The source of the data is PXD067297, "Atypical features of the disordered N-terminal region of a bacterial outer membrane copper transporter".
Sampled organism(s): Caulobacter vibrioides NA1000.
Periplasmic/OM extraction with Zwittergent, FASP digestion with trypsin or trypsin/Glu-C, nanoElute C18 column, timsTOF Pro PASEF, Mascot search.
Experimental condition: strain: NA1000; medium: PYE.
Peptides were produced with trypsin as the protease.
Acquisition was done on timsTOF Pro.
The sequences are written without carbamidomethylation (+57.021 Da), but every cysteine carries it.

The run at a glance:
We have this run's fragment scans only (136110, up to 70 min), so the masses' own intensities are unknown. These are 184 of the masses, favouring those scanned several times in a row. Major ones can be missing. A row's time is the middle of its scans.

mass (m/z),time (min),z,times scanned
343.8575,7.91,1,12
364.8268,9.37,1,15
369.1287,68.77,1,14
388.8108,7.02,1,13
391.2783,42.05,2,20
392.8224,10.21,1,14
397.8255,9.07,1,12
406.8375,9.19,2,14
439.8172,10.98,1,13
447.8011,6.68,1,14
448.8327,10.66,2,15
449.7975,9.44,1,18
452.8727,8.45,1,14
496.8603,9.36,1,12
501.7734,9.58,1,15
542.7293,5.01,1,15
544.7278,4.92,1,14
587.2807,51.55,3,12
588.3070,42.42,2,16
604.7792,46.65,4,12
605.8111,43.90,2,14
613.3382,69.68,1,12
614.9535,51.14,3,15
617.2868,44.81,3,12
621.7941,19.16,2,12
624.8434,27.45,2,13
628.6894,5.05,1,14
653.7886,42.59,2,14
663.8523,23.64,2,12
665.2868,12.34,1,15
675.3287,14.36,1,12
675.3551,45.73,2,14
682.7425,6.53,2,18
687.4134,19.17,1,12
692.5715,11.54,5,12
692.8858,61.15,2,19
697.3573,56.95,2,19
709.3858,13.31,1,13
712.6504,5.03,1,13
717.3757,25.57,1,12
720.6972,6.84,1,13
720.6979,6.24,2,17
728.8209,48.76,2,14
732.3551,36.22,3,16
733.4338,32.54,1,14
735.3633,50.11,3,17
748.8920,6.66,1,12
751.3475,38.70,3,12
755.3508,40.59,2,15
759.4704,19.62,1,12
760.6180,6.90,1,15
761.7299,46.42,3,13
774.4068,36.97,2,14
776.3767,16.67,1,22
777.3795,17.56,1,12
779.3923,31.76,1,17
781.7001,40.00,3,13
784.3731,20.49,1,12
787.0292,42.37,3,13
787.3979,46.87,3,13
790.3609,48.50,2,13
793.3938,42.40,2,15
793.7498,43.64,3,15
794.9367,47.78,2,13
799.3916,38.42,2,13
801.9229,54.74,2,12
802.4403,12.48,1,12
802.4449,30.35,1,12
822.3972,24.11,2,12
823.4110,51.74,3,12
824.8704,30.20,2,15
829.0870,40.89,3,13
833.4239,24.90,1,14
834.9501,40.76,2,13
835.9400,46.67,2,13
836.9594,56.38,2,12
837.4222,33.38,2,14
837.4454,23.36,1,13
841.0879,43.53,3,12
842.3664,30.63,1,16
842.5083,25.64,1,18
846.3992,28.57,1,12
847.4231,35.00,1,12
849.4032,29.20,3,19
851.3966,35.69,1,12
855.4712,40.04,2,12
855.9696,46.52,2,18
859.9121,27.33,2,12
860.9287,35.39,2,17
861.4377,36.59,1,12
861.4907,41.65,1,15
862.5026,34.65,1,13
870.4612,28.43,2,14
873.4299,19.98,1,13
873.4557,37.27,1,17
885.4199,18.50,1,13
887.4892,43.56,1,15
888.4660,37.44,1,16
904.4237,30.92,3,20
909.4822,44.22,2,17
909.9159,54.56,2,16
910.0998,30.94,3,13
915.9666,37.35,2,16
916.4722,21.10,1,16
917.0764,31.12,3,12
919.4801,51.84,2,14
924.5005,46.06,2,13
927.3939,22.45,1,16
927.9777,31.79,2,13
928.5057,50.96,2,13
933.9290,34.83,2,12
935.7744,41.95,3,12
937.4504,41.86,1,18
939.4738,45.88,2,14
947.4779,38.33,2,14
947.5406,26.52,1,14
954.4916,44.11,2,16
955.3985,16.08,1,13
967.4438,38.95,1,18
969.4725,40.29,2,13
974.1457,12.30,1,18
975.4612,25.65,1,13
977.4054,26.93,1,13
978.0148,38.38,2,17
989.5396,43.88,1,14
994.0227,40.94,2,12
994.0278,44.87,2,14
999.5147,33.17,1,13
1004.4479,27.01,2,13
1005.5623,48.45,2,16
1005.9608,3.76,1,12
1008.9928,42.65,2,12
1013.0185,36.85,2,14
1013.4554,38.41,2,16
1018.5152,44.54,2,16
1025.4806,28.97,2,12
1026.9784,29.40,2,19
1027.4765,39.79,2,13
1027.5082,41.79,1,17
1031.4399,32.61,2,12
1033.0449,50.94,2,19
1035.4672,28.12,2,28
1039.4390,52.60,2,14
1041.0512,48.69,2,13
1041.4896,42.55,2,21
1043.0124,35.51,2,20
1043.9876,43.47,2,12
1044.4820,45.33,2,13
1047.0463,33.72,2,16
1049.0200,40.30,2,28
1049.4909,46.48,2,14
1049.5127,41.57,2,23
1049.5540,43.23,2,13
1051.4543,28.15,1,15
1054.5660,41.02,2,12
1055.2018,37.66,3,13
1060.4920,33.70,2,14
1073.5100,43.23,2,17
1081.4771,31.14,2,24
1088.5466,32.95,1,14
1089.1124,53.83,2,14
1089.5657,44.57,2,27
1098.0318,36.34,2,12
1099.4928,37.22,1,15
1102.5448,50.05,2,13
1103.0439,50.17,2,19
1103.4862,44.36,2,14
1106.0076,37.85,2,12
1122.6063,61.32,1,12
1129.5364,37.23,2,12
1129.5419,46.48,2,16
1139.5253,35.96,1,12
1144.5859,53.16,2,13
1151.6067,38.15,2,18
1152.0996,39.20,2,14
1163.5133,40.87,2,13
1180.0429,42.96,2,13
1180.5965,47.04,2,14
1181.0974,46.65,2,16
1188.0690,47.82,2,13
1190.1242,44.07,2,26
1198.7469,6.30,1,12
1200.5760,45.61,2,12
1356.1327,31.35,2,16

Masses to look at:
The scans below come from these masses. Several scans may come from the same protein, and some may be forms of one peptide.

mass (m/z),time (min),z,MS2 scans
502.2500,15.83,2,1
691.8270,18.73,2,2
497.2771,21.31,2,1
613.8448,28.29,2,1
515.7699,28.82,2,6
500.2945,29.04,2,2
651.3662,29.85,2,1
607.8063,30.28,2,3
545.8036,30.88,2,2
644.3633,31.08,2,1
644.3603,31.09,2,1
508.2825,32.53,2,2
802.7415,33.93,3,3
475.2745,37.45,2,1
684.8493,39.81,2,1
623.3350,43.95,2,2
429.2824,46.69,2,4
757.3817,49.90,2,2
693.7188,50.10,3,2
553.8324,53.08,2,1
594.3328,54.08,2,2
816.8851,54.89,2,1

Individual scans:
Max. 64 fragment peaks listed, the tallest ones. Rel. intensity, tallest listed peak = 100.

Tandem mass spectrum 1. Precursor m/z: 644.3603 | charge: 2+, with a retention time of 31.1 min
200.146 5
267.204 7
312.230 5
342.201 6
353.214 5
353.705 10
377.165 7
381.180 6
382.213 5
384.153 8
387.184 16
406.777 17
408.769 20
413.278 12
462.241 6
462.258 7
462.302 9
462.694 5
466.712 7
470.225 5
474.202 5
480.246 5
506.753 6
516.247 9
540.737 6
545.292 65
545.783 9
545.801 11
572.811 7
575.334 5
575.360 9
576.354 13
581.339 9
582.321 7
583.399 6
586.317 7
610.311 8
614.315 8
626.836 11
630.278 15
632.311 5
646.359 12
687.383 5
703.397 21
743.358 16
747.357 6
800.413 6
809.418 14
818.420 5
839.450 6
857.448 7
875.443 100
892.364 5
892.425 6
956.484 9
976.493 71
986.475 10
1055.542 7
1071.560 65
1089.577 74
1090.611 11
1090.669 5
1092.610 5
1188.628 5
Best hit: VVLTGDQIDLSK, probability 99%
Source protein: 3-polyprenyl-4-hydroxybenzoate decarboxylase (CCNA_00315, A0A0H3C3A6)
Peak labels:
- 462.258: y4+
- 575.334: y5+
- 703.397: y6+
- 818.420: y7+
- 875.443: y8+
- 976.493: y9+
- 1089.577: y10+
- 545.292: y10++
- 1188.628: y11+
- 312.230: b3+
- 413.278: b4+
- 800.413: y7-H2O+
- 857.448: y8-H2O+
- 480.246: y9-NH3++
- 1071.560: y10-H2O+
- 586.317: y11-NH3++
- 342.201: internal IDL
- 387.184: internal LTGD

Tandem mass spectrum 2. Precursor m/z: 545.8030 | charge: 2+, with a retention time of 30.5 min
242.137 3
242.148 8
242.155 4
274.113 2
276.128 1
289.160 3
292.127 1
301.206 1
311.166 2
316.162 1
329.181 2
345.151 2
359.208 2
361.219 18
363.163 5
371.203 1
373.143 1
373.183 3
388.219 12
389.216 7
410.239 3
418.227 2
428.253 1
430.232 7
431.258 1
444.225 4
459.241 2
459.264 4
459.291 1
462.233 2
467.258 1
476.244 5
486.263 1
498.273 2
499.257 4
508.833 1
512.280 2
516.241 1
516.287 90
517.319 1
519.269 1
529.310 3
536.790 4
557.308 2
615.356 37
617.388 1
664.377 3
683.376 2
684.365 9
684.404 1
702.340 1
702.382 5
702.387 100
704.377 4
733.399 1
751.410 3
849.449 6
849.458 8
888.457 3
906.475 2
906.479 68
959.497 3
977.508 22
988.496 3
Best hit: LAGFSVGAVNR, probability 99%
Source protein: Phosphoribosylformylglycinamidine cyclo-ligase (purM, A0A0H3C924)
Peak labels:
- 289.160: y2+
- 459.264: y4+
- 516.287: y5+
- 615.356: y6+
- 702.387: y7+
- 849.458: y8+
- 906.479: y9+
- 977.508: y10+
- 242.148: b3+
- 389.216: b4+
- 476.244: b5+
- 499.257: y5-NH3+
- 684.365: y7-H2O+
- 888.457: y9-H2O+
- 959.497: y10-H2O+
- 371.203: b4-H2O+
- 557.308: b6-H2O+
- 361.219: a4+
- 536.790: precursor-H2O++
- 292.127: internal GFS
- 363.163: internal AGFS

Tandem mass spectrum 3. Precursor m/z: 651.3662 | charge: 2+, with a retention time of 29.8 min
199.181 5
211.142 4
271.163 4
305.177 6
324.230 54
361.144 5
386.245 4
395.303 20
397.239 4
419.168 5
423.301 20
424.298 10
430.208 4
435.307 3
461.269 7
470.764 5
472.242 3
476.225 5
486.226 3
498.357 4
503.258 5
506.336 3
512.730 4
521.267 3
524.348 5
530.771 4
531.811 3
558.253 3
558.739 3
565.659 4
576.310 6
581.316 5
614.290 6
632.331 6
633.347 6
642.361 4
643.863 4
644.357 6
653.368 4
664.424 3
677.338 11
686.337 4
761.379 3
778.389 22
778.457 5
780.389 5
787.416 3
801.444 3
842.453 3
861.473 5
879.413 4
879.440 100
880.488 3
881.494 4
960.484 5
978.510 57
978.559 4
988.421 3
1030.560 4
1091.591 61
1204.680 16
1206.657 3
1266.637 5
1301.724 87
Best hit: PLLVTTTDGVGTK, probability 99%
Source protein: Phosphoribosylformylglycinamidine cyclo-ligase (purM, A0A0H3C924)
Peak labels:
- 305.177: y3+
- 461.269: y5+
- 677.338: y7+
- 778.389: y8+
- 879.440: y9+
- 978.510: y10+
- 1091.591: y11+
- 1204.680: y12+
- 211.142: b2+
- 324.230: b3+
- 423.301: b4+
- 524.348: b5+
- 386.245: y4-H2O+
- 761.379: y8-NH3+
- 960.484: y10-H2O+
- 506.336: b5-H2O+
- 880.488: b9-H2O+
- 395.303: a4+
- 642.361: precursor-H2O++
- 1301.724: precursor+

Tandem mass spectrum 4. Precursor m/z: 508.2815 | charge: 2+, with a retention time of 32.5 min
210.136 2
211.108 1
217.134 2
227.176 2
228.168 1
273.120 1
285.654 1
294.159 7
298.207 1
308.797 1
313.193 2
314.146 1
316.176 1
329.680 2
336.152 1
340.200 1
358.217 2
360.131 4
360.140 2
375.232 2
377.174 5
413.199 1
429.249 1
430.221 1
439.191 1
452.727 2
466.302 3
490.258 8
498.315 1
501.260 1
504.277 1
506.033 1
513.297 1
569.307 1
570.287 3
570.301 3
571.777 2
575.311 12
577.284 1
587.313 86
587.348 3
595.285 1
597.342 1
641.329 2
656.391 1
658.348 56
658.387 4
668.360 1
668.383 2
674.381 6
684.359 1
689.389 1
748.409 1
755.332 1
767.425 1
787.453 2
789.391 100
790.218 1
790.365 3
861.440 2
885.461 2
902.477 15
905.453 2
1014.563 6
Best hit: LLMAPISDR, probability 99%
Source protein: Tetratricopeptide repeat family protein (CCNA_00141, A0A0H3C4K3)
Peak labels:
- 377.174: y3+
- 490.258: y4+
- 587.313: y5+
- 294.159: y5++
- 658.348: y6+
- 329.680: y6++
- 789.391: y7+
- 902.477: y8+
- 227.176: b2+
- 358.217: b3+
- 429.249: b4+
- 273.120: y2-NH3+
- 569.307: y5-H2O+
- 570.287: y5-NH3+
- 641.329: y6-NH3+
- 885.461: y8-NH3+
- 340.200: b3-H2O+
- 413.199: internal PISD

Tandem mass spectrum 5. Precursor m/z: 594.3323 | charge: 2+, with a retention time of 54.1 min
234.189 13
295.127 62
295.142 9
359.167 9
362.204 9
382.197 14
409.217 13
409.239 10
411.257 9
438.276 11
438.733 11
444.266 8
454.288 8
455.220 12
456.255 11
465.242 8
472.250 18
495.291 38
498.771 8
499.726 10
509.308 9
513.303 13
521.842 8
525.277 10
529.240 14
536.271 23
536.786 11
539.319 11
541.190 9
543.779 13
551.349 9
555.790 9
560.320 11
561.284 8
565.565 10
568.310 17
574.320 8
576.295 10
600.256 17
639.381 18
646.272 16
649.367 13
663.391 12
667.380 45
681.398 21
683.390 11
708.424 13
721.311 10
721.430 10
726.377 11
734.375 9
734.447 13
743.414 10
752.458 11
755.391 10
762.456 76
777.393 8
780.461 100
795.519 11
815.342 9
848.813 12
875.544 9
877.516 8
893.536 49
Best hit: LLATGGPAVLFE, probability 50%; alternatively none of these, probability 50%
Source protein: 3-polyprenyl-4-hydroxybenzoate decarboxylase (CCNA_00315, A0A0H3C3A6), if the peptide is right
Peak labels:
- 295.127: y2+
- 513.303: b6+
- 681.398: b8+
- 780.461: b9+
- 893.536: b10+
- 438.276: b5-H2O+
- 495.291: b6-H2O+
- 663.391: b8-H2O+
- 762.456: b9-H2O+
- 875.544: b10-H2O+

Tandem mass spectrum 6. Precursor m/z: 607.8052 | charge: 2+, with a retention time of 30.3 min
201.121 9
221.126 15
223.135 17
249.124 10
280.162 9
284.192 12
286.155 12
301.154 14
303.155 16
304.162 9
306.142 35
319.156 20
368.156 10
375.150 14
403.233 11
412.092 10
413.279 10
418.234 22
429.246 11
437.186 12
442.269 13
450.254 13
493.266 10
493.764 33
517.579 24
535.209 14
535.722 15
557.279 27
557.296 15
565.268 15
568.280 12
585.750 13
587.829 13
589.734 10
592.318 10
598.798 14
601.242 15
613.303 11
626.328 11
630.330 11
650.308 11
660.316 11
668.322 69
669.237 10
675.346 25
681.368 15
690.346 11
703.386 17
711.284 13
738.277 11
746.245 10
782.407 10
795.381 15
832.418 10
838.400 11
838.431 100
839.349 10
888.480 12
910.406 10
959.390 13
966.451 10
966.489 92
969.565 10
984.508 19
Best hit: TFGAGLSYVGDK, probability 99%
Source protein: TonB-dependent receptor (CCNA_00214, A0A0H3C421)
Peak labels:
- 319.156: y3+
- 418.234: y4+
- 668.322: y6+
- 838.431: y8+
- 966.489: y10+
- 557.279: y11++
- 249.124: b2+
- 306.142: b3+
- 301.154: y3-H2O+
- 650.308: y6-H2O+
- 221.126: a2+
- 598.798: precursor-H2O++

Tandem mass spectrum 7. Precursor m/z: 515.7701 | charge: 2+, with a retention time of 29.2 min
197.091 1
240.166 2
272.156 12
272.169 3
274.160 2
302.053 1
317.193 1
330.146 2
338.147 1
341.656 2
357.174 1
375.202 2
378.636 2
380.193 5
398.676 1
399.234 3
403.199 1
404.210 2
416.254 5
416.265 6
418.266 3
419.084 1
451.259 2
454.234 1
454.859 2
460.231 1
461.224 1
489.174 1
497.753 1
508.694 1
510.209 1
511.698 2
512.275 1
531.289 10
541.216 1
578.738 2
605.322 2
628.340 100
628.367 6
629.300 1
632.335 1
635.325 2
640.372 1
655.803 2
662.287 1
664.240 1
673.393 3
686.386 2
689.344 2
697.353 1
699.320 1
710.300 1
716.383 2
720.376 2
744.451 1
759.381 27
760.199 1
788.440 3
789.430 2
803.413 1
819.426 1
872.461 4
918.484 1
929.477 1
Best hit: TGLMPDVAAR, probability 99%
Source protein: Tetratricopeptide repeat family protein (CCNA_00141, A0A0H3C4K3)
Peak labels:
- 317.193: y3+
- 416.265: y4+
- 531.289: y5+
- 628.340: y6+
- 759.381: y7+
- 380.193: y7++
- 872.461: y8+
- 929.477: y9+
- 272.156: b3+
- 403.199: b4+
- 399.234: y4-NH3+
- 375.202: a4+
- 357.174: internal DVAA

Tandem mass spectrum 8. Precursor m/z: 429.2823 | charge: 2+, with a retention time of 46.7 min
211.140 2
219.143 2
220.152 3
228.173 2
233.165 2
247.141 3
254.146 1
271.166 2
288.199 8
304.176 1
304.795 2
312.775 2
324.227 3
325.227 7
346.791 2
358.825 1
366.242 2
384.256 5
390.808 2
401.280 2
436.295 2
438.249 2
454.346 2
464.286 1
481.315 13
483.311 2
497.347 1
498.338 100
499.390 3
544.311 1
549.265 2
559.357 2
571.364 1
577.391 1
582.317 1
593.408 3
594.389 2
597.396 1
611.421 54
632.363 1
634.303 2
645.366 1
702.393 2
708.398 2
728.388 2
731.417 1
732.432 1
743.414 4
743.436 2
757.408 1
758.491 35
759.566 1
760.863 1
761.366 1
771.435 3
Best hit: VFIPLIR, probability 60%; alternatively VFIPLLR, probability 35%
Mass alone cannot separate the I and L versions.
Source protein: 3-polyprenyl-4-hydroxybenzoate decarboxylase (CCNA_00315, A0A0H3C3A6)
Peak labels (top candidate):
- 288.199: y2+
- 401.280: y3+
- 498.338: y4+
- 611.421: y5+
- 758.491: y6+
- 247.141: b2+
- 384.256: y3-NH3+
- 481.315: y4-NH3+
- 594.389: y5-NH3+
- 219.143: a2+
- 324.227: internal IPL

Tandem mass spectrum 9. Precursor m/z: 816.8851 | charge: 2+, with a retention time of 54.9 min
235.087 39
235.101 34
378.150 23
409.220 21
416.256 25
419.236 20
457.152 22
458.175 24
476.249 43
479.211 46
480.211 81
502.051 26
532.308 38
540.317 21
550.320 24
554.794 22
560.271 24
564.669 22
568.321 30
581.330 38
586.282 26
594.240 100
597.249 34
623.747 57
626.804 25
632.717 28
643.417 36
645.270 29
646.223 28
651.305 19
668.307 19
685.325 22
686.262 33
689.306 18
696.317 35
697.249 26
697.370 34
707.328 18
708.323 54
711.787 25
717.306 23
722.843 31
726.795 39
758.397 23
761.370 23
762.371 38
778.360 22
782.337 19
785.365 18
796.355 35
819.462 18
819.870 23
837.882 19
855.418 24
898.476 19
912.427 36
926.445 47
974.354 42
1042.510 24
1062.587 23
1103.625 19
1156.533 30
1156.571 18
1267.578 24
Best hit: IETDEGPLALDPFSE, probability 90%
Source protein: Tetratricopeptide repeat family protein (CCNA_00141, A0A0H3C4K3)
Peak labels:
- 479.211: y4+
- 594.240: y5+
- 707.328: y6+
- 778.360: y7+
- 645.270: b6+
- 855.418: b8+
- 926.445: b9+
- 689.306: y6-H2O+
- 1156.533: y11-H2O+

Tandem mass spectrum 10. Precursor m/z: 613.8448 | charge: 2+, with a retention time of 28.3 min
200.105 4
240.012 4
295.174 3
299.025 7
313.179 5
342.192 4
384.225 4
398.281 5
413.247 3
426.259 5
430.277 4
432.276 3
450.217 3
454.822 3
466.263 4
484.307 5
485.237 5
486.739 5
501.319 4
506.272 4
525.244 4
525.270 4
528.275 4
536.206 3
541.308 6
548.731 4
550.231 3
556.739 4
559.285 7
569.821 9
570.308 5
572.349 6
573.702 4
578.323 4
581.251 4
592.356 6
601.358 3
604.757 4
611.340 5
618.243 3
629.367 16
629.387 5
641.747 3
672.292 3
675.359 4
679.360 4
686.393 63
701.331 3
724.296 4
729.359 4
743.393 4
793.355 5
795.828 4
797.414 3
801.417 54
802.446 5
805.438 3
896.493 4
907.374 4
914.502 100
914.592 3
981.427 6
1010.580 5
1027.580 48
Best hit: AQILDGGAAIAAR, probability 99%
Source protein: Tetratricopeptide repeat family protein (CCNA_00141, A0A0H3C4K3)
Peak labels:
- 430.277: y4+
- 501.319: y5+
- 572.349: y6+
- 629.367: y7+
- 686.393: y8+
- 801.417: y9+
- 914.502: y10+
- 1027.580: y11+
- 578.323: y12++
- 200.105: b2+
- 541.308: b5+
- 797.414: b9+
- 413.247: y4-NH3+
- 896.493: y10-H2O+
- 1010.580: y11-NH3+
- 569.821: y12-NH3++
- 295.174: b3-H2O+

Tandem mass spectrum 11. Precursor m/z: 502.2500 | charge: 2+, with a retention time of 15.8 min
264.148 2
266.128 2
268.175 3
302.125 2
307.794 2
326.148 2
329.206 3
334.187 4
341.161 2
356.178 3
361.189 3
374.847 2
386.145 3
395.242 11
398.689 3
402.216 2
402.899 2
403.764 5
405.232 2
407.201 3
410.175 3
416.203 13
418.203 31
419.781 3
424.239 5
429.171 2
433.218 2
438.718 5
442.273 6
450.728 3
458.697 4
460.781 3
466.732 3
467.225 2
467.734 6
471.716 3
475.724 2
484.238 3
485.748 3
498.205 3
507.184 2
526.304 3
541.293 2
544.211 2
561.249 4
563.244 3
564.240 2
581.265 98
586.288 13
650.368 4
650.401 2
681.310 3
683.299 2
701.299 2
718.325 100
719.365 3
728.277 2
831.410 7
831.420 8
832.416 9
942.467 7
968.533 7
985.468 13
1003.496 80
Best hit: ATLHYGGER, probability 99%
Source protein: TonB-dependent receptor (CCNA_00214, A0A0H3C421)
Peak labels:
- 418.203: y4+
- 581.265: y5+
- 718.325: y6+
- 831.410: y7+
- 416.203: y7++
- 466.732: y8++
- 564.240: y5-NH3+
- 701.299: y6-NH3+
- 407.201: y7-H2O++
- 1003.496: precursor+

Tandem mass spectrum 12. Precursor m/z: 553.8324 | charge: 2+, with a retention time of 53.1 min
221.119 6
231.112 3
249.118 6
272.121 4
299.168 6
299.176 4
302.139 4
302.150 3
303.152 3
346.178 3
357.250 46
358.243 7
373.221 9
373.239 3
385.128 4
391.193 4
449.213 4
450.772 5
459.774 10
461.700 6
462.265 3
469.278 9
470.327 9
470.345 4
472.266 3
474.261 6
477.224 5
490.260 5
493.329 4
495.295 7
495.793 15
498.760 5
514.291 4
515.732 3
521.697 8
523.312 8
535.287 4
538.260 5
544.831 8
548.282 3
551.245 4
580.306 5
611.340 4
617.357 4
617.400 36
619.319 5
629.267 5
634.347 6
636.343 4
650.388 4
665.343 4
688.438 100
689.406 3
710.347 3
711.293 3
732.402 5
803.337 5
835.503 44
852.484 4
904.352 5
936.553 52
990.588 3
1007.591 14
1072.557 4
Best hit: VATFAFLPLK, probability 99%
Source protein: Uncharacterized protein (CCNA_02986, A0A0H3CB51)
Peak labels:
- 357.250: y3+
- 470.327: y4+
- 617.400: y5+
- 688.438: y6+
- 835.503: y7+
- 936.553: y8+
- 1007.591: y9+
- 490.260: b5+
- 459.774: y8-H2O++
- 495.295: y9-H2O++
- 495.793: y9-NH3++
- 619.319: b6-H2O+
- 732.402: b7-H2O+
- 544.831: precursor-H2O++

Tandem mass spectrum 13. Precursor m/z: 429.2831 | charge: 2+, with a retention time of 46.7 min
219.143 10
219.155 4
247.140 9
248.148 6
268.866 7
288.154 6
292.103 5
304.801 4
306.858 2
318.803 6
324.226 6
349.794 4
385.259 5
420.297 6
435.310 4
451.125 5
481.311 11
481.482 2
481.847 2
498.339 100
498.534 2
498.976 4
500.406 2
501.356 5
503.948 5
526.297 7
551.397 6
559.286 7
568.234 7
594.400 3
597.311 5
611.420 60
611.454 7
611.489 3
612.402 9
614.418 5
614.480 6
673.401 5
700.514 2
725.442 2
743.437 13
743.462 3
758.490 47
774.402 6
Best hit: VFIPLIR, probability 55%; alternatively VFIPLLR, probability 30%; alternatively none of these, probability 15%
Mass alone cannot separate the I and L versions.
Source protein: 3-polyprenyl-4-hydroxybenzoate decarboxylase (CCNA_00315, A0A0H3C3A6)
Peak labels (top candidate):
- 498.339: y4+
- 611.420: y5+
- 758.490: y6+
- 247.140: b2+
- 481.311: y4-NH3+
- 594.400: y5-NH3+
- 324.226: internal IPL

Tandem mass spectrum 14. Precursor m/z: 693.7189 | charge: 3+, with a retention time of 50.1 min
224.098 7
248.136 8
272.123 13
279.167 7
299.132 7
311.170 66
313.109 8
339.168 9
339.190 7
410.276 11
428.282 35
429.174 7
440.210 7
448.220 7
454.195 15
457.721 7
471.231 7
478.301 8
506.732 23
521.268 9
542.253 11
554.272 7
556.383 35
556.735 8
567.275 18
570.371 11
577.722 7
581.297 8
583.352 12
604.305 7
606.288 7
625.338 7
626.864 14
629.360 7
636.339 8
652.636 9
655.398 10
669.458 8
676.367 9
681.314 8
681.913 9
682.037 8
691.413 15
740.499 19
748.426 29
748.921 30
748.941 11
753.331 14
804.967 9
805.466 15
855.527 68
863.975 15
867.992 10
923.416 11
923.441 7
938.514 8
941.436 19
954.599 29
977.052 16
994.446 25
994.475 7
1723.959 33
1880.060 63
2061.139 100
Best hit: QAGVDIDAGNALVDAIKPLAK, probability 99%
Source protein: Phosphoribosylformylglycinamidine cyclo-ligase (purM, A0A0H3C924)
Peak labels:
- 428.282: y4+
- 556.383: y5+
- 669.458: y6+
- 740.499: y7+
- 855.527: y8+
- 954.599: y9+
- 655.398: y13++
- 748.426: y15++
- 804.967: y16++
- 1723.959: y17+
- 1880.060: y19+
- 941.436: b10+
- 410.276: y4-H2O+
- 681.913: y14-H2O++
- 339.168: b4-NH3+
- 454.195: b5-NH3+
- 567.275: b6-NH3+
- 681.314: b7-H2O+
- 753.331: b8-NH3+
- 923.416: b10-H2O+
- 994.446: b11-H2O+
- 272.123: internal GVD
- 748.921: y15++ M+1
- 805.466: y16++ M+1

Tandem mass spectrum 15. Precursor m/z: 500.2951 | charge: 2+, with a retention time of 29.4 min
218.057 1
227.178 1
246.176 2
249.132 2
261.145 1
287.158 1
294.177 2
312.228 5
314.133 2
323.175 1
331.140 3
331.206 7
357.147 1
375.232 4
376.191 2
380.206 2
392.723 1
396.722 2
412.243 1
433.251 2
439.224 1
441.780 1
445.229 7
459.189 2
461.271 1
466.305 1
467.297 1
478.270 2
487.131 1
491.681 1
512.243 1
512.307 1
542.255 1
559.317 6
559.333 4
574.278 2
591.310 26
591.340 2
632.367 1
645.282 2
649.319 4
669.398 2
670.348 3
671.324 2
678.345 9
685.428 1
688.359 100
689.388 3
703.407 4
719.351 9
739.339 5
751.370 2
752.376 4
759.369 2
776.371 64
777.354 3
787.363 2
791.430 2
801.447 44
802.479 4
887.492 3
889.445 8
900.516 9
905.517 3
Best hit: VVLPSELSR, probability 99%
Source protein: Tetratricopeptide repeat family protein (CCNA_00141, A0A0H3C4K3)
Peak labels:
- 375.232: y3+
- 591.310: y5+
- 688.359: y6+
- 801.447: y7+
- 900.516: y8+
- 312.228: b3+
- 574.278: y5-NH3+
- 670.348: y6-H2O+
- 314.133: internal PSE

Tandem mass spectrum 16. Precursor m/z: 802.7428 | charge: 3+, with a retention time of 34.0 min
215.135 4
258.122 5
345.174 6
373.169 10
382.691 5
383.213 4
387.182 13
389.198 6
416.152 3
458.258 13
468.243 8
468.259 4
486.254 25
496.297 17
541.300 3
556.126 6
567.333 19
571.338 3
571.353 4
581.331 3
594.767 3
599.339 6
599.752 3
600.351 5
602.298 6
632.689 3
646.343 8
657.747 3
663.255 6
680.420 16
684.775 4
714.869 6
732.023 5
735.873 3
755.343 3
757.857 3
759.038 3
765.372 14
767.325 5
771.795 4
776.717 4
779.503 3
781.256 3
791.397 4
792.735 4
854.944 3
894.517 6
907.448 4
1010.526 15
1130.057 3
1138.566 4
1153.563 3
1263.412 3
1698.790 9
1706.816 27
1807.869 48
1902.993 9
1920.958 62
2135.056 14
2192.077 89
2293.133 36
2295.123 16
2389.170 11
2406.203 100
Best hit: LTGDVITYDHPDNADVIAIAHR, probability 99%
Source protein: Tetratricopeptide repeat family protein (CCNA_00141, A0A0H3C4K3)
Peak labels:
- 383.213: y3+
- 496.297: y4+
- 567.333: y5+
- 680.420: y6+
- 779.503: y7+
- 894.517: y8+
- 646.343: y12++
- 714.869: y13++
- 1706.816: y15+
- 1807.869: y16+
- 1920.958: y17+
- 1010.526: y18++
- 2135.056: y19+
- 2192.077: y20+
- 2293.133: y21+
- 387.182: b4+
- 486.254: b5+
- 599.339: b6+
- 1138.566: y21-NH3++
- 468.243: b5-H2O+
- 581.331: b6-H2O+
- 458.258: a5+
- 2406.203: precursor+
- 373.169: internal TGDV

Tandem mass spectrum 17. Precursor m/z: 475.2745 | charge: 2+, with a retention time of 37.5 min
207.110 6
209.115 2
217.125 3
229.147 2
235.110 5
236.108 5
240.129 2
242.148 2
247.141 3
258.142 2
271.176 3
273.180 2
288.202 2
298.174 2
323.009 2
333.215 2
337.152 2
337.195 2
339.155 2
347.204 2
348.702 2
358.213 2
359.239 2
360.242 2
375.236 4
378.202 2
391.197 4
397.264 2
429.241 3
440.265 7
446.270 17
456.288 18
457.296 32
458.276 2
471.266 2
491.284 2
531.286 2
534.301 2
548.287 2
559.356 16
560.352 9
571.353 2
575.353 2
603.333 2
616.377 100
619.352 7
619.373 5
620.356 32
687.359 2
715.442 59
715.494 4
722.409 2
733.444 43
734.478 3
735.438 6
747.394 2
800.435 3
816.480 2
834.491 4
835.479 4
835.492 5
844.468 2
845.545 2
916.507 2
Best hit: SFVGLALSR, probability 95%
Source protein: TonB-dependent receptor (CCNA_00214, A0A0H3C421)
Peak labels:
- 375.236: y3+
- 446.270: y4+
- 559.356: y5+
- 616.377: y6+
- 715.442: y7+
- 235.110: b2+
- 391.197: b4+
- 358.213: y3-NH3+
- 429.241: y4-NH3+
- 271.176: y5-H2O++
- 207.110: a2+
- 242.148: internal GLA
- 247.141: internal FV

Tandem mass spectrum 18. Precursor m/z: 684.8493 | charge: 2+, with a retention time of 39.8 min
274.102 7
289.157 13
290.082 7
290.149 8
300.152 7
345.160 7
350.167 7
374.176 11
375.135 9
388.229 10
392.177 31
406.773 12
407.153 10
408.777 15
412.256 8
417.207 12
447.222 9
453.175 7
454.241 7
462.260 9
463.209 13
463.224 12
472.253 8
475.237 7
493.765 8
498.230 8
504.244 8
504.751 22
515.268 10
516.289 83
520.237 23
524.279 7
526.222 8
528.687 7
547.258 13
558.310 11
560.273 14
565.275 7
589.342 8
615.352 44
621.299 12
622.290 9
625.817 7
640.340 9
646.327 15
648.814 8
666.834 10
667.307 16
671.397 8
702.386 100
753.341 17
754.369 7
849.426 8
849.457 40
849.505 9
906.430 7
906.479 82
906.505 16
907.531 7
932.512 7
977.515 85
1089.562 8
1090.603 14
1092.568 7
Against scan 2, the neutral mass is about 278.09 Da heavier. Shared peaks include scan 2's y2+, y5+, y6+, y7+, y8+, y9+ and y10+. Moved by the same mass: scan 2's b3+ to 520.237 (b5+ here), b4+ to 667.307 (b6+ here).
Best hit: YDLAGFSVGAVNR, probability 99%
Source protein: Phosphoribosylformylglycinamidine cyclo-ligase (purM, A0A0H3C924)
Peak labels:
- 289.157: y2+
- 388.229: y3+
- 516.289: y5+
- 615.352: y6+
- 702.386: y7+
- 849.457: y8+
- 906.479: y9+
- 977.515: y10+
- 1090.603: y11+
- 392.177: b3+
- 463.224: b4+
- 520.237: b5+
- 667.307: b6+
- 374.176: b3-H2O+
- 300.152: internal DLA

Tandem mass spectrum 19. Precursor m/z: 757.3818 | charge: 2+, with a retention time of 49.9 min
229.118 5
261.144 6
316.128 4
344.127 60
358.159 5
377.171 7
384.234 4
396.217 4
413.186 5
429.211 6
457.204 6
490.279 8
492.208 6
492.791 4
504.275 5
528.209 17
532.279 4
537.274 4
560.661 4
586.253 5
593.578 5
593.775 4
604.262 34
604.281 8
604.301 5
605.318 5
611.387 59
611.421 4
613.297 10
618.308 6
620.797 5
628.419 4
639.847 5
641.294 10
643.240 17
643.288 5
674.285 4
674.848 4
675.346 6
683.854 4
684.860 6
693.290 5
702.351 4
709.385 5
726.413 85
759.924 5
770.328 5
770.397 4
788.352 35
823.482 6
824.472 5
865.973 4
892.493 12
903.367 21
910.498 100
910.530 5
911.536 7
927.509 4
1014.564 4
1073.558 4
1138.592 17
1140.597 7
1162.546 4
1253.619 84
Best hit: RLDLLDPSPMDIE, probability 99%
Source protein: HD family metal-dependent phosphohydrolase (CCNA_03892, A0A0H3ICY6)
Peak labels:
- 261.144: y2+
- 604.262: y5+
- 788.352: y7+
- 903.367: y8+
- 611.387: b5+
- 726.413: b6+
- 910.498: b8+
- 504.275: b9++
- 1138.592: b10+
- 1253.619: b11+
- 683.854: b12++
- 358.159: y3-H2O+
- 586.253: y5-H2O+
- 709.385: b6-NH3+
- 892.493: b8-H2O+
- 618.308: b11-H2O++
- 674.848: b12-H2O++
- 675.346: b12-NH3++
- 229.118: internal LD
- 344.127: internal PMD
- 413.186: internal PSPM
- 528.209: internal PSPMD
- 641.294: internal PSPMDI

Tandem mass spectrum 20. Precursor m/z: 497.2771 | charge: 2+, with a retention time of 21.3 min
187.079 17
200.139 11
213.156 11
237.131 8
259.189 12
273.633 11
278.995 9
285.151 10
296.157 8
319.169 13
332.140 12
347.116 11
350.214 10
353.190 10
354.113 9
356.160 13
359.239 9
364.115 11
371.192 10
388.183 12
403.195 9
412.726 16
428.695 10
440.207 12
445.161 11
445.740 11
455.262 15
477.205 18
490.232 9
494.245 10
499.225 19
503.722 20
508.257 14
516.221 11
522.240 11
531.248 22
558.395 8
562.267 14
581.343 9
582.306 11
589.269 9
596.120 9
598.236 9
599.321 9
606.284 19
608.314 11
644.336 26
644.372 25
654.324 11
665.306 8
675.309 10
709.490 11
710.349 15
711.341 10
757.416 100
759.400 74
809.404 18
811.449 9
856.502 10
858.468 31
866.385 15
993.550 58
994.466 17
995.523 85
Best hit: HVLLPDGSR, probability 99%
Source protein: 3-polyprenyl-4-hydroxybenzoate decarboxylase (CCNA_00315, A0A0H3C3A6)
Peak labels:
- 319.169: y3+
- 531.248: y5+
- 644.336: y6+
- 757.416: y7+
- 237.131: b2+
- 350.214: b3+

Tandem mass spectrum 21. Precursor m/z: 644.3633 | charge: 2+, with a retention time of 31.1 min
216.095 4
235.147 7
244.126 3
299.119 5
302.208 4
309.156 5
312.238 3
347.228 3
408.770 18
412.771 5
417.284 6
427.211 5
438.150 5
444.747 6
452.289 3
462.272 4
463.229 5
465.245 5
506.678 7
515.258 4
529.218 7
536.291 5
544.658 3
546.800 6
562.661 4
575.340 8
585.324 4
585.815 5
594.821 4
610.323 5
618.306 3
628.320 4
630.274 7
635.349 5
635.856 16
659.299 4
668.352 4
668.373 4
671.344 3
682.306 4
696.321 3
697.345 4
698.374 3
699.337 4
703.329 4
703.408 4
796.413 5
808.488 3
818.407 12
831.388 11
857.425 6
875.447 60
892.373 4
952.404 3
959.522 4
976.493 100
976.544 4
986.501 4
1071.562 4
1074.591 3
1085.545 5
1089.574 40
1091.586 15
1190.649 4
The same precursor as scan 1 and at about the same time. The peaks in common include scan 1's y5+, y8+, y9+ and y10+.
Best hit: VVLTGDQIDLSK, probability 99%
Source protein: 3-polyprenyl-4-hydroxybenzoate decarboxylase (CCNA_00315, A0A0H3C3A6)
Peak labels:
- 347.228: y3+
- 575.340: y5+
- 875.447: y8+
- 976.493: y9+
- 1089.574: y10+
- 594.821: y11++
- 585.324: b6+
- 1071.562: y10-H2O+
- 536.291: y10-H2O++
- 585.815: y11-H2O++
- 452.289: b5-H2O+
- 635.349: precursor-H2O++

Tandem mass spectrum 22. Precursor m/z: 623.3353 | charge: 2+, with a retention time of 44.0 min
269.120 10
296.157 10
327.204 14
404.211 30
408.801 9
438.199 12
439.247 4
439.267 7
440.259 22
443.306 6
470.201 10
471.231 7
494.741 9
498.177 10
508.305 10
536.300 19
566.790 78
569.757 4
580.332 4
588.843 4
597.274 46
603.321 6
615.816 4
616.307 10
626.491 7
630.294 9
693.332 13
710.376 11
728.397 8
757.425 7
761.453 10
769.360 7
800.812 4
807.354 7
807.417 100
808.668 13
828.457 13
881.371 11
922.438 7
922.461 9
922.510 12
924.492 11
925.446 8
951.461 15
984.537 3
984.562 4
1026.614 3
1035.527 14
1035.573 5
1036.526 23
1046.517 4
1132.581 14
Best hit: LPLDPIQMYR, probability 99%
Source protein: Epoxide hydrolase (CCNA_01287, A0A0H3C661)
Peak labels:
- 597.274: y4+
- 710.376: y5+
- 807.417: y6+
- 404.211: y6++
- 922.438: y7+
- 1035.527: y8+
- 1132.581: y9+
- 566.790: y9++
- 439.247: b4+
- 536.300: b5+
- 693.332: y5-NH3+

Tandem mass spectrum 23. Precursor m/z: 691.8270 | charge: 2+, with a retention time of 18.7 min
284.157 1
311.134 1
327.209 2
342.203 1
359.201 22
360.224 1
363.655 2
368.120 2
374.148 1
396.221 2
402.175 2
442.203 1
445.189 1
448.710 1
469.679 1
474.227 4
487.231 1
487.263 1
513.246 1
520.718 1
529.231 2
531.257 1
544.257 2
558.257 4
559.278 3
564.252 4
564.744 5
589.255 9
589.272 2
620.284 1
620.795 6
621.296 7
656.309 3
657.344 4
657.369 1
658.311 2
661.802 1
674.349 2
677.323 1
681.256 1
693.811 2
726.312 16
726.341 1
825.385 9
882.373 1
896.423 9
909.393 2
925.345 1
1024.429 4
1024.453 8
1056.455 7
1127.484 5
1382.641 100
Best hit: AALACAVHDDPSR, probability 99%
Source protein: Tetratricopeptide repeat family protein (CCNA_00141, A0A0H3C4K3)
Peak labels:
- 359.201: y3+
- 474.227: y4+
- 589.255: y5+
- 726.312: y6+
- 363.655: y6++
- 825.385: y7+
- 896.423: y8+
- 448.710: y8++
- 1056.455: y9+
- 1127.484: y10+
- 564.252: y10++
- 620.795: y11++
- 656.309: y12++
- 487.231: b5+
- 657.344: b7+
- 1024.453: b10+
- 1382.641: precursor+
- 368.120: internal HDD
- 621.296: y11++ M+1

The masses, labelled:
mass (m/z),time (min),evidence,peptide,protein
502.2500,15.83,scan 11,ATLHYGGER,TonB-dependent receptor (A0A0H3C421)
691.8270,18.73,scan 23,AALACAVHDDPSR,Tetratricopeptide repeat family protein (A0A0H3C4K3)
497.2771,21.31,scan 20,HVLLPDGSR,3-polyprenyl-4-hydroxybenzoate decarboxylase (A0A0H3C3A6)
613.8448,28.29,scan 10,AQILDGGAAIAAR,Tetratricopeptide repeat family protein (A0A0H3C4K3)
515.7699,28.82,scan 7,TGLMPDVAAR,Tetratricopeptide repeat family protein (A0A0H3C4K3)
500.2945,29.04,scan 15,VVLPSELSR,Tetratricopeptide repeat family protein (A0A0H3C4K3)
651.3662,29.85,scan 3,PLLVTTTDGVGTK,purM
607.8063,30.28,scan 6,TFGAGLSYVGDK,TonB-dependent receptor (A0A0H3C421)
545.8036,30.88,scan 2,LAGFSVGAVNR,purM
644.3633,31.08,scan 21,VVLTGDQIDLSK,3-polyprenyl-4-hydroxybenzoate decarboxylase (A0A0H3C3A6)
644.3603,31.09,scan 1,VVLTGDQIDLSK,3-polyprenyl-4-hydroxybenzoate decarboxylase (A0A0H3C3A6)
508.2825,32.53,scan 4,LLMAPISDR,Tetratricopeptide repeat family protein (A0A0H3C4K3)
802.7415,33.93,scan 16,LTGDVITYDHPDNADVIAIAHR,Tetratricopeptide repeat family protein (A0A0H3C4K3)
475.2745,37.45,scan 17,SFVGLALSR,TonB-dependent receptor (A0A0H3C421)
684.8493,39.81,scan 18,YDLAGFSVGAVNR,purM
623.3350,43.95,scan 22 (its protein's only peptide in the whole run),LPLDPIQMYR,Epoxide hydrolase (A0A0H3C661) (rests on one peptide)
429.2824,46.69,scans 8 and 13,VFIPLIR (I or L uncertain),3-polyprenyl-4-hydroxybenzoate decarboxylase (A0A0H3C3A6)
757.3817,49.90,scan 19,RLDLLDPSPMDIE,HD family metal-dependent phosphohydrolase (A0A0H3ICY6)
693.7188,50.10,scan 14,QAGVDIDAGNALVDAIKPLAK,purM
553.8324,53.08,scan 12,VATFAFLPLK,Uncharacterized protein (A0A0H3CB51)
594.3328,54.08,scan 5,LLATGGPAVLFE (uncertain),"3-polyprenyl-4-hydroxybenzoate decarboxylase (A0A0H3C3A6), if the peptide is right"
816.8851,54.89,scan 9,IETDEGPLALDPFSE,Tetratricopeptide repeat family protein (A0A0H3C4K3)

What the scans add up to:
- Scans 1, 8, 13, 20 and 21: 3 peptides of 3-polyprenyl-4-hydroxybenzoate decarboxylase (CCNA_00315, A0A0H3C3A6). These scans cover residues 51-59, 140-151 and 349-355 of its 509 residues. Scan 5 may belong here too.
- Scans 2, 3, 14 and 18: 4 peptides of Phosphoribosylformylglycinamidine cyclo-ligase (purM, A0A0H3C924). These scans cover residues 12-32, 60-72 and 156-168 of its 341 residues.
- Scans 4, 7, 9, 10, 15, 16 and 23: 7 peptides of Tetratricopeptide repeat family protein (CCNA_00141, A0A0H3C4K3). These scans cover residues 26-38, 77-98, 134-148, 151-159, 164-173, 176-184 and 248-260 of its 271 residues.
- Scans 6, 11 and 17: 3 peptides of TonB-dependent receptor (CCNA_00214, A0A0H3C421). These scans cover residues 251-262, 448-456 and 495-503 of its 681 residues.